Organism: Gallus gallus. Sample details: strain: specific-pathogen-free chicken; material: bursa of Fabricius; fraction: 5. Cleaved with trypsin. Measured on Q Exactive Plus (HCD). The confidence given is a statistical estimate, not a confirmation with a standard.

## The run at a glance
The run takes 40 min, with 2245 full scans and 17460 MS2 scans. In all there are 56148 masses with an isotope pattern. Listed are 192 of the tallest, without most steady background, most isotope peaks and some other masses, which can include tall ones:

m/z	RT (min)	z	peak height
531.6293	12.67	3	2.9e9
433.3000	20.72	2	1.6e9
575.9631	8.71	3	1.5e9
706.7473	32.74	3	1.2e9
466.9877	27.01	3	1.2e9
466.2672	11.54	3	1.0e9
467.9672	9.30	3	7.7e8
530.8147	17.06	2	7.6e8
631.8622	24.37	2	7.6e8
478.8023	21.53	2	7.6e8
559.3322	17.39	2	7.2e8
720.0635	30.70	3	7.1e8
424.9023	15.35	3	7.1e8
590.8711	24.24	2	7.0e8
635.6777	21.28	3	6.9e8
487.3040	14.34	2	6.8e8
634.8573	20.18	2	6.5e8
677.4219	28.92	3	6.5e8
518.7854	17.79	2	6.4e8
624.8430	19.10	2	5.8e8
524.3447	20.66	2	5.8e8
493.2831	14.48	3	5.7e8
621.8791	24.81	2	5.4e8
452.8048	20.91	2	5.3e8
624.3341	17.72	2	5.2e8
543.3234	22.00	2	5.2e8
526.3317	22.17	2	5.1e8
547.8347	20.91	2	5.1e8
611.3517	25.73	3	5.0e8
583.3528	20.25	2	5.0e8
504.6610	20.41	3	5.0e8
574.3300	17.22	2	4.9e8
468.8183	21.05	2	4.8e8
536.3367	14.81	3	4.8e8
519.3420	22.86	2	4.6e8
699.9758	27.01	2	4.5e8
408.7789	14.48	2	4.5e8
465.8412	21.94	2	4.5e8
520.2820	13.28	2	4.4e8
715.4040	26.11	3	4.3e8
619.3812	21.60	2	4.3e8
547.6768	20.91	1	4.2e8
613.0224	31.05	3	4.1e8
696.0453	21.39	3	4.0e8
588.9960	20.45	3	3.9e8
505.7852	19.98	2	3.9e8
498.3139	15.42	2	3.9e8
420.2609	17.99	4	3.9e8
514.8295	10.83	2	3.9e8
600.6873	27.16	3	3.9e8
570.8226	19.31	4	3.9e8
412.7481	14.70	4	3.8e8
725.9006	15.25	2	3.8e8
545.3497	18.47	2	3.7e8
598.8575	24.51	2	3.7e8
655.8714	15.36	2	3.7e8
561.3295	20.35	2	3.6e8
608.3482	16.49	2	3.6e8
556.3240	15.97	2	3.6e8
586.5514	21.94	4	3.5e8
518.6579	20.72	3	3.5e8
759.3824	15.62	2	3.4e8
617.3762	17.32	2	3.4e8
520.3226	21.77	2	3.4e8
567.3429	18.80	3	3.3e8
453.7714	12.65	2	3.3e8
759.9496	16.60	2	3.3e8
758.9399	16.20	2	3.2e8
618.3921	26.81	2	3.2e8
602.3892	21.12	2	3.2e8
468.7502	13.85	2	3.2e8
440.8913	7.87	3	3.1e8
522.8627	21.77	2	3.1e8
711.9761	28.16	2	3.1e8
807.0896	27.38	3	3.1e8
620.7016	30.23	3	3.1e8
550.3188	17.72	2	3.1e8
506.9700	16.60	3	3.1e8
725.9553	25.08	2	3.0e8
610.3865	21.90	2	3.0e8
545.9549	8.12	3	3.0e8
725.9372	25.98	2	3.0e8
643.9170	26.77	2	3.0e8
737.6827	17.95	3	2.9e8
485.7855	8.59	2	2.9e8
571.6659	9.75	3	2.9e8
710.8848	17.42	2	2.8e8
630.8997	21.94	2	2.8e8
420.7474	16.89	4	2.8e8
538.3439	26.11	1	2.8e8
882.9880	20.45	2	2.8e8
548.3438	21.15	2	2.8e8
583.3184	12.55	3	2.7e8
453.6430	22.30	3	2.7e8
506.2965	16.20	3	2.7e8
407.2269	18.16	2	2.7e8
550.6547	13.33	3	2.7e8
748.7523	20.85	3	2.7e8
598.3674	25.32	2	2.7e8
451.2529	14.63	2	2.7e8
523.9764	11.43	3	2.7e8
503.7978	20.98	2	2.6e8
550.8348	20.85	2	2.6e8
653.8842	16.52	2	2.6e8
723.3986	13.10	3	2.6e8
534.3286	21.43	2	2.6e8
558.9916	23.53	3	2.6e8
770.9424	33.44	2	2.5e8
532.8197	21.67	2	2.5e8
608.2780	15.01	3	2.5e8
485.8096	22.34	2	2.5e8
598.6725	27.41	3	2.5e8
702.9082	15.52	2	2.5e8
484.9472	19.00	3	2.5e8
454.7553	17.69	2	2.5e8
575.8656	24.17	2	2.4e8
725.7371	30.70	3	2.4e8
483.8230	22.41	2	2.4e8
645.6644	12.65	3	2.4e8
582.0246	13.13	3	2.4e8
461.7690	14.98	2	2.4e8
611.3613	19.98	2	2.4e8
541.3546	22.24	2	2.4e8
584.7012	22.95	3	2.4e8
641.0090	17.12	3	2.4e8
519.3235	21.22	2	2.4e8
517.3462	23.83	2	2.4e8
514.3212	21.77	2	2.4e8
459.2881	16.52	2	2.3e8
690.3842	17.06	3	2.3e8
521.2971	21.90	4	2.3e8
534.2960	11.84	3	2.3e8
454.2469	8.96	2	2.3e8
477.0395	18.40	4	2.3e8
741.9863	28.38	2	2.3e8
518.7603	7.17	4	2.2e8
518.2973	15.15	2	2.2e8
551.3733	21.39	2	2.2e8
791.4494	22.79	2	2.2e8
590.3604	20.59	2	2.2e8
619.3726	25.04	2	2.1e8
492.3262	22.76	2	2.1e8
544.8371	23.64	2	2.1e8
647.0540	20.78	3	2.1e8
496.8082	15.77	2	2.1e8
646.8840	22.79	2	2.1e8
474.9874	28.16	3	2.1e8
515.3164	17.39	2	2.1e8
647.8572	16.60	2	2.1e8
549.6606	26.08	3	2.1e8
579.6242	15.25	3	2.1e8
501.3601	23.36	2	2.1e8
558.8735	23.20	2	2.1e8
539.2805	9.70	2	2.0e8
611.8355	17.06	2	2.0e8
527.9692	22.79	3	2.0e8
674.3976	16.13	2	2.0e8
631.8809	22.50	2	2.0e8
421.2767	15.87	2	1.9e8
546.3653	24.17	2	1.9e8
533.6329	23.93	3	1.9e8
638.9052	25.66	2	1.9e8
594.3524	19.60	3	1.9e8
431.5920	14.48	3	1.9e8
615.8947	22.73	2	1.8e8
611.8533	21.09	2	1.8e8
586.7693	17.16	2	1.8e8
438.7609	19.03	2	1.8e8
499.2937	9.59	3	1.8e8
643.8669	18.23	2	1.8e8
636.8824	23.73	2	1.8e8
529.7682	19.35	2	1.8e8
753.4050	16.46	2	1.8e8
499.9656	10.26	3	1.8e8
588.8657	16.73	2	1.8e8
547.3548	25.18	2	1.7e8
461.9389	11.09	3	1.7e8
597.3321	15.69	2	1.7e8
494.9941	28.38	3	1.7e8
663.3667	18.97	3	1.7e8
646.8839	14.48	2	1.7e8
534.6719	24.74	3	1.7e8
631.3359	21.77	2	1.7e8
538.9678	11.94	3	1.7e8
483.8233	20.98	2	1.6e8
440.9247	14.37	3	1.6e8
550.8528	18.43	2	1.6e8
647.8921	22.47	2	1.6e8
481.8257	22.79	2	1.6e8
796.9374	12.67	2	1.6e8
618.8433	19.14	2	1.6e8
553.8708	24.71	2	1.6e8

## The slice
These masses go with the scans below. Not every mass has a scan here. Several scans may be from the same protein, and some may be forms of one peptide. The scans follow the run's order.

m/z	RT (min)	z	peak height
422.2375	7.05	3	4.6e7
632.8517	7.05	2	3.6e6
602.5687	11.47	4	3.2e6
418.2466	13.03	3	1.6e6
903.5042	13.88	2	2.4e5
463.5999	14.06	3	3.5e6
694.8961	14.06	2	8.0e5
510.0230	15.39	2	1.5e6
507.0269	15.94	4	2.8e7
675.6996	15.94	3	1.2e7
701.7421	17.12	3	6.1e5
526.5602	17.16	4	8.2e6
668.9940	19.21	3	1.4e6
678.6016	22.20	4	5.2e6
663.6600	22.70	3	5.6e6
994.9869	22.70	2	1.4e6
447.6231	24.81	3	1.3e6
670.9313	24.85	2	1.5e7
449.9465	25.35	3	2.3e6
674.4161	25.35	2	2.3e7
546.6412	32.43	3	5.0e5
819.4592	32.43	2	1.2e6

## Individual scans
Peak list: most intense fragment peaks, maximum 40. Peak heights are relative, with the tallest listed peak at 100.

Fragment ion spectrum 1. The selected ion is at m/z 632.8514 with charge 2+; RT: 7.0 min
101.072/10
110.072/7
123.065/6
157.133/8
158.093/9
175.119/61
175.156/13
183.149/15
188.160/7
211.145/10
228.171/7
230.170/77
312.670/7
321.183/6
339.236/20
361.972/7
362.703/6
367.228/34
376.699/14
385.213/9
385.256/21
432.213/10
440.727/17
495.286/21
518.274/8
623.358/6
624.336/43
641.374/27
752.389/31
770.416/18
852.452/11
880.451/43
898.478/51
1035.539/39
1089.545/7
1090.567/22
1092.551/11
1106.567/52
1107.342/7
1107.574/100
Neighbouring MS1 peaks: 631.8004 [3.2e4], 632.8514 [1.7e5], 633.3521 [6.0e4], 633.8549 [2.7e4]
Best match: [TMT6plex]-HQEQQPLR
Confidence: 0.99
From: Histone-arginine methyltransferase CARM1 (PRMT4, A0A2D3I4C6)
Assignments: immonium Q (101.07) | immonium H (110.07) | y1-NH3 (158.09) | y1 (175.12) | int(PL-CO) (183.15) | int(PL) (211.15) | cleaved tag (230.17) | a1 (339.24) | b1 (367.23) | b4(2+) (376.70) | y3 (385.26) | b5-NH3(2+) (432.21) | b5(2+) (440.73) | b2 (495.29) | b3 (624.34) | y5 (641.37) | b4 (752.39) | y6 (770.42) | a5 (852.45) | b5 (880.45) | y7 (898.48)

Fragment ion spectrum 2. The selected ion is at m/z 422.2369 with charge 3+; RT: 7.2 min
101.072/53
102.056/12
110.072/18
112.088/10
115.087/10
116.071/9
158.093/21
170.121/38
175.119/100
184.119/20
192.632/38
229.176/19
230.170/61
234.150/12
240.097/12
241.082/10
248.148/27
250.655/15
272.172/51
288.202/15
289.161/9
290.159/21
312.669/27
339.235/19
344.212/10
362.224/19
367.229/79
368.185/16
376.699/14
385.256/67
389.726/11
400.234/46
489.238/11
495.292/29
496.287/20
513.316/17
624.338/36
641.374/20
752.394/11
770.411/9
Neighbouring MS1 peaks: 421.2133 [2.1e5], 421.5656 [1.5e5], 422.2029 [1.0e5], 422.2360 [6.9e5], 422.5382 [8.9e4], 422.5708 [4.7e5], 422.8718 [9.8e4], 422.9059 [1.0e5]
The same neutral mass as scan 1, in a different charge state and at about the same time. Shared peaks include scan 1's b1, b2, b4, b4(2+), y1, y3, y5 and y6.
Best match: [TMT6plex]-HQEQQPLR
Confidence: 0.99
From: Histone-arginine methyltransferase CARM1 (PRMT4, A0A2D3I4C6)
Assignments: immonium Q (101.07) | immonium E (102.06) | immonium H (110.07) | immonium R-NH3 (112.09) | y1-NH3 (158.09) | y1 (175.12) | b1(2+) (184.12) | cleaved tag (230.17) | b2(2+) (248.15) | y2 (288.20) | b3(2+) (312.67) | a1 (339.24) | b1 (367.23) | b4-NH3(2+) (368.19) | b4(2+) (376.70) | y3 (385.26) | b2 (495.29) | y4-NH3 (496.29) | y4 (513.32) | y5 (641.37) | b4 (752.39) | y6 (770.41)

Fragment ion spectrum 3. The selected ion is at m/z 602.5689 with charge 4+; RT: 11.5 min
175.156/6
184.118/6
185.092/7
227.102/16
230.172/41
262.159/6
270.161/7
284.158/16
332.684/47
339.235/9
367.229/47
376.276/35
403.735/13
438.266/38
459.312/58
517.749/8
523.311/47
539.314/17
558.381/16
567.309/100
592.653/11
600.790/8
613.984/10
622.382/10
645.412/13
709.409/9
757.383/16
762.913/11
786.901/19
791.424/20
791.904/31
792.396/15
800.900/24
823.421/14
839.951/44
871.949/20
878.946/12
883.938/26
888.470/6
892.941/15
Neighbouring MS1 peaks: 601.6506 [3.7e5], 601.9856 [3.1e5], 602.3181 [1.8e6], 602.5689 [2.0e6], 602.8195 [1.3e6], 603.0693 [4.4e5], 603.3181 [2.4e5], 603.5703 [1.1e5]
Best match: [TMT6plex]-HAEPPGPERPSESPSVM[Oxidation]K[TMT6plex] selected as M+1
Confidence: 0.99
From: Stromal interaction molecule 1 (STIM1, A0A8V0XCW6)
Assignments: b1(2+) (184.12) | int(PS) (185.09) | int(EP) (227.10) | cleaved tag (230.17) | y2(2+) (262.16) | b3(2+) (284.16) | b4(2+) (332.68) | a1 (339.24) | b1 (367.23) | y1 (376.28) | y5(2+) (403.74) | b2 (438.27) | y2-CH4SO (459.31) | y2 (523.31) | a3 (539.31) | y3-CH4SO (558.38) | b3 (567.31) | y15(3+) (613.98) | y3 (622.38) | y4-CH4SO (645.41) | y4 (709.41) | b12(2+) (757.38) | y13-CH4SO(2+) (791.42) | b13(2+) (800.90) | y13(2+) (823.42) | y14-CH4SO(2+) (839.95) | y14(2+) (871.95) | b15-H2O(2+) (883.94) | b15(2+) (892.94)

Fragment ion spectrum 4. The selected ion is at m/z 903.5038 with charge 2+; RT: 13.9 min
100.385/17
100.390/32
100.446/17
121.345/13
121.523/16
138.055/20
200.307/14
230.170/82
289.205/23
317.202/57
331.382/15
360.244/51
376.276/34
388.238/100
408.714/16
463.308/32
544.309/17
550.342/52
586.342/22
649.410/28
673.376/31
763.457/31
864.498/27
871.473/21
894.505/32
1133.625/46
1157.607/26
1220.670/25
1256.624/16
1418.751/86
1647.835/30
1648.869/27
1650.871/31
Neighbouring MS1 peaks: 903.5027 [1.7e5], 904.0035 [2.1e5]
Best match: [TMT6plex]-SAPTSPTATNVSSK[TMT6plex]
Confidence: 0.99
From: Inactive tyrosine-protein kinase PEAK1 (PEAK1, A0A8V0ZYR6)
Assignments: cleaved tag (230.17) | a1 (289.21) | b1 (317.20) | a2 (360.24) | y1 (376.28) | b2 (388.24) | y2 (463.31) | y3 (550.34) | b4 (586.34) | y4 (649.41) | b5 (673.38) | y5 (763.46) | y6 (864.50) | b7 (871.47) | prec-H2O(2+) (894.51) | y9 (1133.63) | b10 (1157.61) | y10 (1220.67) | y12 (1418.75)

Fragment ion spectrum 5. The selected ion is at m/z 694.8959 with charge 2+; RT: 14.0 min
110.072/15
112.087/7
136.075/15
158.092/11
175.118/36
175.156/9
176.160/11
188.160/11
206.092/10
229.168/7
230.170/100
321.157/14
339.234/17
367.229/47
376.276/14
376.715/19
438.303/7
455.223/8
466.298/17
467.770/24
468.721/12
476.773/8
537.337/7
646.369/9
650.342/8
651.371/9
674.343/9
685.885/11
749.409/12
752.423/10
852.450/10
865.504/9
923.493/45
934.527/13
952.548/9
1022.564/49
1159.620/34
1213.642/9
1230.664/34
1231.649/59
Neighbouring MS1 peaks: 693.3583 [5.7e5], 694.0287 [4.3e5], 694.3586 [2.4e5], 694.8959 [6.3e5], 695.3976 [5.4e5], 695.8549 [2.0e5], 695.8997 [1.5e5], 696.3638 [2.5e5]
Best match: [TMT6plex]-HVANTLSVYR
Confidence: 0.99
From: GPI-anchor transamidase (PIGK, Q5F451)
Assignments: immonium H (110.07) | immonium R-NH3 (112.09) | immonium Y (136.08) | y1-NH3 (158.09) | y1 (175.12) | cleaved tag (230.17) | y2-NH3 (321.16) | a1 (339.23) | b1 (367.23) | b5(2+) (376.72) | a2 (438.30) | b2 (466.30) | b7-H2O(2+) (467.77) | b7(2+) (476.77) | b3 (537.34) | b4 (651.37) | prec-H2O(2+) (685.89) | b5 (752.42) | y7 (852.45) | b6 (865.50) | y8 (923.49) | b7-H2O (934.53) | b7 (952.55) | y9 (1022.56)

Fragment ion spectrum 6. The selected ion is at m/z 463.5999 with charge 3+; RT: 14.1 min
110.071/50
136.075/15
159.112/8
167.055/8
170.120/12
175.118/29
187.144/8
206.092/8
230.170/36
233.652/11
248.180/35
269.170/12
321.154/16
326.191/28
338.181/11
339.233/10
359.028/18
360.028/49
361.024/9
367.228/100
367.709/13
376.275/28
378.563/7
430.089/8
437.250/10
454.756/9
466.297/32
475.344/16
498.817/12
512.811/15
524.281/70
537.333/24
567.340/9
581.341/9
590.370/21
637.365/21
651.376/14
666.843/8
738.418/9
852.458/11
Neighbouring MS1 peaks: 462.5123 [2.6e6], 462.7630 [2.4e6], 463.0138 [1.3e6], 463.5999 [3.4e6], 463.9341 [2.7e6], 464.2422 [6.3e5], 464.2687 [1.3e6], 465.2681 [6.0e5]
The same neutral mass as scan 5, at another charge and at about the same time. The peaks in common include scan 5's b1, b2, b3, b4, y1 and y7.
Best match: [TMT6plex]-HVANTLSVYR
Confidence: 0.99
From: GPI-anchor transamidase (PIGK, Q5F451)
Assignments: immonium H (110.07) | immonium Y (136.08) | y1 (175.12) | cleaved tag (230.17) | b2(2+) (233.65) | b3(2+) (269.17) | y2-NH3 (321.15) | b4(2+) (326.19) | y2 (338.18) | a1 (339.23) | b1 (367.23) | b5-H2O(2+) (367.71) | y3 (437.25) | b2 (466.30) | y4 (524.28) | b3 (537.33) | y5 (637.37) | b4 (651.38) | y6 (738.42) | y7 (852.46)

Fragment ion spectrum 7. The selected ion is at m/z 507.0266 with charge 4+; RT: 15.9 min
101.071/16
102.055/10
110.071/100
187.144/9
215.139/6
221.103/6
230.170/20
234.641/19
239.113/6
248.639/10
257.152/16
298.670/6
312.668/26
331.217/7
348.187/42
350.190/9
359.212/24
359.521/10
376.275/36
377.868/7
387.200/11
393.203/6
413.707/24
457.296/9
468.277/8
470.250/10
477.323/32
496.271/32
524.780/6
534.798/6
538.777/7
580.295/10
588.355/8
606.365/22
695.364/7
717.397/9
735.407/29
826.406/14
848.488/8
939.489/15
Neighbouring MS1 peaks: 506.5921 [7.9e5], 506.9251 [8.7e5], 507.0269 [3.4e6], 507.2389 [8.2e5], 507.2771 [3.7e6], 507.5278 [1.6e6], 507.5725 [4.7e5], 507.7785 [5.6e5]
Best match: [TMT6plex]-EHQAMLHTLEETK[TMT6plex]
Confidence: 0.99
From: Clusterin (CLU, A0A8V0Y0J2)
Assignments: immonium Q (101.07) | immonium E (102.06) | immonium H (110.07) | int(TL-CO) (187.14) | int(TL) (215.14) | int(HT-H2O) (221.10) | cleaved tag (230.17) | int(HT) (239.11) | b2(2+) (248.64) | b3(2+) (312.67) | a1 (331.22) | b4(2+) (348.19) | b1 (359.21) | b7(3+) (359.52) | y1 (376.28) | b8(3+) (393.20) | b5(2+) (413.71) | a2 (468.28) | b6(2+) (470.25) | y2 (477.32) | b2 (496.27) | y7-H2O(2+) (534.80) | b7(2+) (538.78) | b8-H2O(2+) (580.30) | y3-H2O (588.36) | y3 (606.37) | b4 (695.36) | y4-H2O (717.40) | y4 (735.41) | b5 (826.41) | y5 (848.49) | b6 (939.49)

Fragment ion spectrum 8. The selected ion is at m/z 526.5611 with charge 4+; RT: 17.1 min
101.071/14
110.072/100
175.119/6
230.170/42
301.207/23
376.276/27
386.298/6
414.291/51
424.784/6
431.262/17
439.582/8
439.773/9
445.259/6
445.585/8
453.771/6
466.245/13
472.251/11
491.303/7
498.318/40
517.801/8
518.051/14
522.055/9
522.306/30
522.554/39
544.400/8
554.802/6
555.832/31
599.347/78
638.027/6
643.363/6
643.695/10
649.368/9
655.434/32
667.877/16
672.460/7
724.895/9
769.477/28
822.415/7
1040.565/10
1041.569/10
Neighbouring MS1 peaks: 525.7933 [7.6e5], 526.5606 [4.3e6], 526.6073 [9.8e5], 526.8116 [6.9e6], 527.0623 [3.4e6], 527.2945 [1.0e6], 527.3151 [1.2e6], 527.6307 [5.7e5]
Best match: [TMT6plex]-AILQNHSDFK[TMT6plex]DK[TMT6plex]
Confidence: 0.99
From: Histone-arginine methyltransferase CARM1 (PRMT4, A0A2D3I4C6)
Assignments: immonium Q (101.07) | immonium H (110.07) | cleaved tag (230.17) | b1 (301.21) | y1 (376.28) | a2 (386.30) | b2 (414.29) | y3(2+) (424.78) | b6-NH3(2+) (445.26) | y7(3+) (445.59) | b6(2+) (453.77) | y2 (491.30) | y4(2+) (498.32) | prec-H2O(4+) (522.06) | prec-NH3(4+) (522.31) | prec-NH3(4+) 13C (522.55) | b8(2+) (554.80) | y5(2+) (555.83) | y6(2+) (599.35) | b4 (655.43) | y7(2+) (667.88) | y8(2+) (724.90) | b5 (769.48)

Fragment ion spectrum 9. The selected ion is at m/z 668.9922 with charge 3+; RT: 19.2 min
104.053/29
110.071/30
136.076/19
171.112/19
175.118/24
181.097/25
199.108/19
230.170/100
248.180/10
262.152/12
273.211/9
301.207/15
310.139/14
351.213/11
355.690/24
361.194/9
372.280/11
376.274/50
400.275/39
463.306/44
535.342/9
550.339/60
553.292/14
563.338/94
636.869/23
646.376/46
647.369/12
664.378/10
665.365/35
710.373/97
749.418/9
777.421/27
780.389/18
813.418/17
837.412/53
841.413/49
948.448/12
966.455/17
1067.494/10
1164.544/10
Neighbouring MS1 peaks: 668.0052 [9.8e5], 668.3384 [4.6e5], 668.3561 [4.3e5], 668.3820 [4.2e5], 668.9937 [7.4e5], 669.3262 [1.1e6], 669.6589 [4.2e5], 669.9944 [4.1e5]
Best match: [TMT6plex]-AVYM[Oxidation]MPTEGDDSSK[TMT6plex]
Confidence: 0.99
From: Ubiquitin carboxyl-terminal hydrolase 7 (USP7, Q6U7I1)
Assignments: immonium M (104.05) | immonium Y (136.08) | int(PT-CO) (171.11) | int(PT-H2O) (181.10) | int(PT) (199.11) | cleaved tag (230.17) | a1 (273.21) | b1 (301.21) | a2 (372.28) | y1 (376.27) | b2 (400.28) | y2 (463.31) | a3 (535.34) | y3 (550.34) | b3 (563.34) | b4-CH4SO (646.38) | y4 (665.37) | b4 (710.37) | y5 (780.39) | a5 (813.42) | y6 (837.41) | b5 (841.41) | y7-H2O (948.45) | y7 (966.46) | y8 (1067.49) | y9 (1164.54)

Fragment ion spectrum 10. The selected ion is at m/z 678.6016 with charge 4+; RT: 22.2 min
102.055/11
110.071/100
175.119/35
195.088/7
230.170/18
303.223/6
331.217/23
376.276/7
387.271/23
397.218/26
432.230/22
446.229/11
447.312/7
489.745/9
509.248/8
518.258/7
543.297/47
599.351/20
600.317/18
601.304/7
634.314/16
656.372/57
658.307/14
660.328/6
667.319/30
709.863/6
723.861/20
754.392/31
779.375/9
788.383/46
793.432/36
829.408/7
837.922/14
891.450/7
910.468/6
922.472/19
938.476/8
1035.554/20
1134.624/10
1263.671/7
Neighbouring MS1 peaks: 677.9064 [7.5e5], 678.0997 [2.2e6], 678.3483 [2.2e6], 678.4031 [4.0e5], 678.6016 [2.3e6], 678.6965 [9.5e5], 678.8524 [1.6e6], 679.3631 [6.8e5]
Best match: [TMT6plex]-TPDGPGHSGPSNLEVLEHGPDVLR selected as M+2
Confidence: 0.99
From: Collagen type VII alpha 1 chain (COL7A1, A0A8V1AFR2)
Assignments: immonium E (102.06) | immonium H (110.07) | y1 (175.12) | int(GH) (195.09) | cleaved tag (230.17) | a1 (303.22) | b1 (331.22) | y3 (387.27) | y7(2+) (397.22) | b7(2+) (446.23) | b8(2+) (489.75) | b9-H2O(2+) (509.25) | b9(2+) (518.26) | b3 (543.30) | y5 (599.35) | b4 (600.32) | y6 (656.37) | b12-H2O(2+) (658.31) | b12(2+) (667.32) | b13(2+) (723.86) | b6 (754.39) | b14-H2O(2+) (779.38) | b14(2+) (788.38) | y7 (793.43) | b15-NH3(2+) (829.41) | b15(2+) (837.92) | b7 (891.45) | y8 (922.47) | y9 (1035.55) | y10 (1134.62) | y11 (1263.67)

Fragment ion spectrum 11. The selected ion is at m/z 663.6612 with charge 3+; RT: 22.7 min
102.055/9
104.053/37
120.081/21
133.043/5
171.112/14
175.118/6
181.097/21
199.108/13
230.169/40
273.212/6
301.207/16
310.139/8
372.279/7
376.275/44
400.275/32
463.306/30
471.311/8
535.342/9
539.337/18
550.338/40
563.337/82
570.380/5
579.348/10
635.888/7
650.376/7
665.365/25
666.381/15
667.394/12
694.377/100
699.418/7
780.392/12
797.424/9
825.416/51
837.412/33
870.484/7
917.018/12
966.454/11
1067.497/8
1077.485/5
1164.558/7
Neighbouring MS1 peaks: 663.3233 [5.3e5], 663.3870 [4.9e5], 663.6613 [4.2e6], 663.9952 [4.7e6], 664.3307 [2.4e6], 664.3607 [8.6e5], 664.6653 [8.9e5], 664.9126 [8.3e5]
Relative to scan 9, the neutral mass is about 15.99 Da lighter. Recurring here: that scan's y2, y3, y4, y5, y6, y7, y8 and y9. Moved by the same mass: scan 9's b4 to 694.38, b5 to 825.42.
Best match: [TMT6plex]-AVYMMPTEGDDSSK[TMT6plex]
Confidence: 0.99
From: Ubiquitin carboxyl-terminal hydrolase 7 (USP7, Q6U7I1)
Assignments: immonium E (102.06) | immonium M (104.05) | int(PT-CO) (171.11) | int(PT-H2O) (181.10) | int(PT) (199.11) | cleaved tag (230.17) | a1 (273.21) | b1 (301.21) | a2 (372.28) | y1 (376.28) | b2 (400.28) | y2 (463.31) | a3 (535.34) | y3 (550.34) | b3 (563.34) | y4 (665.37) | a4 (666.38) | b4 (694.38) | y5 (780.39) | a5 (797.42) | b5 (825.42) | y6 (837.41) | y7 (966.45) | y8 (1067.50) | y9 (1164.56)

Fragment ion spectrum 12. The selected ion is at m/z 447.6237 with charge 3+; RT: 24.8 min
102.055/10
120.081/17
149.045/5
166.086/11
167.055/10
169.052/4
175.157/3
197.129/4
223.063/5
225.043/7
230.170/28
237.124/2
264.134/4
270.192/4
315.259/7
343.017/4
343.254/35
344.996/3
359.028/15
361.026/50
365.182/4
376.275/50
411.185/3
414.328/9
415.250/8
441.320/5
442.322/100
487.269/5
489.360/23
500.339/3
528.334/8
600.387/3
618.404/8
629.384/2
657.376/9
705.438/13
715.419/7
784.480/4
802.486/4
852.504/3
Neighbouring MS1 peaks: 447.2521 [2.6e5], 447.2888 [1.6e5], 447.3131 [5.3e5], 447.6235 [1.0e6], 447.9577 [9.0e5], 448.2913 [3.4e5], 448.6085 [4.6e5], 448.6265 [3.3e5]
Best match: [TMT6plex]-LVPPSELK[TMT6plex]
Confidence: 0.99
From: Clusterin (CLU, A0A8V0Y0J2)
Assignments: immonium E (102.06) | int(VP) (197.13) | cleaved tag (230.17) | a1 (315.26) | b1 (343.25) | y1 (376.28) | int(PPSE) (411.19) | a2 (414.33) | b2 (442.32) | y2 (489.36) | y3-H2O (600.39) | y3 (618.40) | y4 (705.44) | y5-H2O (784.48) | y5 (802.49) | b6 (852.50)

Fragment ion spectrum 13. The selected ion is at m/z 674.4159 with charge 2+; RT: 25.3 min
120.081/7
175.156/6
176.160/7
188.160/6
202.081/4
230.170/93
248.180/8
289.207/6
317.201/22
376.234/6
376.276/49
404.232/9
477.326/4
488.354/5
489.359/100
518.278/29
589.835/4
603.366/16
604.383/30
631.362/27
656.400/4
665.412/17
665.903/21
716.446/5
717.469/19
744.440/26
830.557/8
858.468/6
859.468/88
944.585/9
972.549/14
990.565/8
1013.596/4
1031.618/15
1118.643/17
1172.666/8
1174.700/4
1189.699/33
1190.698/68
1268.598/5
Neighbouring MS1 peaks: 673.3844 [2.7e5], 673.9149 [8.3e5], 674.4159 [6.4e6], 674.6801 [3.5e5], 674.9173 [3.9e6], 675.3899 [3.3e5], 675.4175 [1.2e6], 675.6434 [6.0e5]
Best match: [TMT6plex]-SSNLLDLK[TMT6plex]
Confidence: 0.99
From: Histone-arginine methyltransferase CARM1 (PRMT4, A0A2D3I4C6)
Assignments: int(SN) (202.08) | cleaved tag (230.17) | a1 (289.21) | b1 (317.20) | a2 (376.23) | y1 (376.28) | b2 (404.23) | y2 (489.36) | b3 (518.28) | a4 (603.37) | y3 (604.38) | b4 (631.36) | prec-H2O(2+) (665.41) | prec-NH3(2+) (665.90) | a5 (716.45) | y4 (717.47) | b5 (744.44) | y5 (830.56) | b6 (859.47) | y6 (944.59) | b7 (972.55) | y7 (1031.62)

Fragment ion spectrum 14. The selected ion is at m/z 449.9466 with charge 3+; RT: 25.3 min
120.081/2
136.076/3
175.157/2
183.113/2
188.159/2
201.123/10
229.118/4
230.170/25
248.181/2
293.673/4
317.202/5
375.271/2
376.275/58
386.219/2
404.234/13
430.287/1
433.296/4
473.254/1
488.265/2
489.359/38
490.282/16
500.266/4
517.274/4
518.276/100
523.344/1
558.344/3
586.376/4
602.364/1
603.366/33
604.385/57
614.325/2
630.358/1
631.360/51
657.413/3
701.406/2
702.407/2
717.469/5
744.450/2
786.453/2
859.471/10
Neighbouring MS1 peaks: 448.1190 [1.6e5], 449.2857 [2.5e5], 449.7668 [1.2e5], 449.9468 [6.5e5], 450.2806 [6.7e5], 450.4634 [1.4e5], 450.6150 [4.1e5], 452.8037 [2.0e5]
The same neutral mass as scan 13, in a different charge state and at about the same time. The peaks in common include scan 13's b3, b4, b5, b6, y1, y2, y3 and y4.
Best match: [TMT6plex]-SSNLLDLK[TMT6plex]
Confidence: 0.99
From: Histone-arginine methyltransferase CARM1 (PRMT4, A0A2D3I4C6)
Assignments: int(LD-CO) (201.12) | int(LD) (229.12) | cleaved tag (230.17) | b1 (317.20) | y1 (376.28) | b2-H2O (386.22) | b2 (404.23) | y2 (489.36) | a3 (490.28) | b3-H2O (500.27) | b3 (518.28) | y3-H2O (586.38) | a4 (603.37) | y3 (604.39) | b4 (631.36) | y4 (717.47) | b5 (744.45) | b6 (859.47)

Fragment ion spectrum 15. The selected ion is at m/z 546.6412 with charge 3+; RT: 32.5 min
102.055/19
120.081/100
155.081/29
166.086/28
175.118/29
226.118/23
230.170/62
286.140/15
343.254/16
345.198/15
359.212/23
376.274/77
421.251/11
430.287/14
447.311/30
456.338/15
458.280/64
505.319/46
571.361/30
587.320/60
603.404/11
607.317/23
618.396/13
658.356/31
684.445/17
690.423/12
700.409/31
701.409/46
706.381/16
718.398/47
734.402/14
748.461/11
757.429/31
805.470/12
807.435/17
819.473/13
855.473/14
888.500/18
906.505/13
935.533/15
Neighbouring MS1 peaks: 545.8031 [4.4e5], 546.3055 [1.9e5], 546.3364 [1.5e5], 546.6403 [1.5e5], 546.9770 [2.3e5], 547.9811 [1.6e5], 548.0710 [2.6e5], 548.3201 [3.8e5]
Best match: [TMT6plex]-EVPYLTVADFVR
Confidence: 0.99
From: Inactive tyrosine-protein kinase PEAK1 (PEAK1, A0A8V0ZYR6)
Assignments: immonium E (102.06) | immonium F (120.08) | y1 (175.12) | cleaved tag (230.17) | int(VAD) (286.14) | b1 (359.21) | y3 (421.25) | a2 (430.29) | b2 (458.28) | y5 (607.32) | y6 (706.38) | b4 (718.40) | y7 (807.44)

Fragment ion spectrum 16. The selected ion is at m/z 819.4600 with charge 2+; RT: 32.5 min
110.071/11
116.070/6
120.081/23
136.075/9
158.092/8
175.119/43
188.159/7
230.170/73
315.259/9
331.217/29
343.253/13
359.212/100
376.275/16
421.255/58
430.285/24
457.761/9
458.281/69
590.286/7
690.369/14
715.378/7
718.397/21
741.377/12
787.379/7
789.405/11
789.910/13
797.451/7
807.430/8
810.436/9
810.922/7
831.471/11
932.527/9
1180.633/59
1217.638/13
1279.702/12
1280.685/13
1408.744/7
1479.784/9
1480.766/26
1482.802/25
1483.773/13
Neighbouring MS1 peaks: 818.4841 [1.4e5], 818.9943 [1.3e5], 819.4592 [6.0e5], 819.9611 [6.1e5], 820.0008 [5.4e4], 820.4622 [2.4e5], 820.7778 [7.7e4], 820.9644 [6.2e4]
Same neutral mass as scan 15, at another charge and at about the same time. Shared peaks include scan 15's b1, b2, b4, y1, y3 and y7.
Best match: [TMT6plex]-EVPYLTVADFVR
Confidence: 0.99
From: Inactive tyrosine-protein kinase PEAK1 (PEAK1, A0A8V0ZYR6)
Assignments: immonium F (120.08) | immonium Y (136.08) | y1-NH3 (158.09) | y1 (175.12) | cleaved tag (230.17) | a1 (331.22) | b1 (359.21) | y3 (421.26) | a2 (430.29) | b2 (458.28) | y5-NH3 (590.29) | b4 (718.40) | y7 (807.43) | b6 (932.53) | y10 (1180.63) | y11 (1279.70)

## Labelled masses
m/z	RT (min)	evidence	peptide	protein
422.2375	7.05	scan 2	[TMT6plex]-HQEQQPLR	PRMT4
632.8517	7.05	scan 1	[TMT6plex]-HQEQQPLR	PRMT4
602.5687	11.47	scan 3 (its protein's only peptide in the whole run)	[TMT6plex]-HAEPPGPERPSESPSVM[Oxidation]K[TMT6plex] selected as M+1	STIM1 (rests on one peptide)
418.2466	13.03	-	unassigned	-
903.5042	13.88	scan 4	[TMT6plex]-SAPTSPTATNVSSK[TMT6plex]	PEAK1
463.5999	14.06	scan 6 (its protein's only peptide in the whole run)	[TMT6plex]-HVANTLSVYR	PIGK (rests on one peptide)
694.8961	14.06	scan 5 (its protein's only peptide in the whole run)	[TMT6plex]-HVANTLSVYR	PIGK (rests on one peptide)
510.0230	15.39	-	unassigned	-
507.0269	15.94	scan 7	[TMT6plex]-EHQAMLHTLEETK[TMT6plex]	CLU
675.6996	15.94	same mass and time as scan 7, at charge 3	[TMT6plex]-EHQAMLHTLEETK[TMT6plex]	CLU
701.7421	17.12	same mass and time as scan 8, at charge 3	[TMT6plex]-AILQNHSDFK[TMT6plex]DK[TMT6plex]	PRMT4
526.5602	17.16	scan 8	[TMT6plex]-AILQNHSDFK[TMT6plex]DK[TMT6plex]	PRMT4
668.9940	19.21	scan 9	[TMT6plex]-AVYM[Oxidation]MPTEGDDSSK[TMT6plex]	USP7
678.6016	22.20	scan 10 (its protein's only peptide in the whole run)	[TMT6plex]-TPDGPGHSGPSNLEVLEHGPDVLR selected as M+2	COL7A1 (rests on one peptide)
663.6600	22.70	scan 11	[TMT6plex]-AVYMMPTEGDDSSK[TMT6plex]	USP7
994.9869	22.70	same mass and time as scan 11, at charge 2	[TMT6plex]-AVYMMPTEGDDSSK[TMT6plex]	USP7
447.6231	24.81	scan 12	[TMT6plex]-LVPPSELK[TMT6plex]	CLU
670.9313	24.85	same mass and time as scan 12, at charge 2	[TMT6plex]-LVPPSELK[TMT6plex]	CLU
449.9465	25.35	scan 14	[TMT6plex]-SSNLLDLK[TMT6plex]	PRMT4
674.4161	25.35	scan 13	[TMT6plex]-SSNLLDLK[TMT6plex]	PRMT4
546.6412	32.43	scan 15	[TMT6plex]-EVPYLTVADFVR	PEAK1
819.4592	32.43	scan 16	[TMT6plex]-EVPYLTVADFVR	PEAK1

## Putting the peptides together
- Scans 1, 2, 8, 13 and 14: 3 peptides of Histone-arginine methyltransferase CARM1 (PRMT4, A0A2D3I4C6). These scans cover residues 25-32, 150-161 and 438-445 of its 580 residues.
- Scans 4, 15 and 16: 2 peptides of Inactive tyrosine-protein kinase PEAK1 (PEAK1, A0A8V0ZYR6). These scans cover residues 573-586 and 1506-1517 of its 1787 residues.
- Scans 7 and 12: 2 peptides of Clusterin (CLU, A0A8V0Y0J2). These scans cover residues 76-83 and 117-129 of its 503 residues.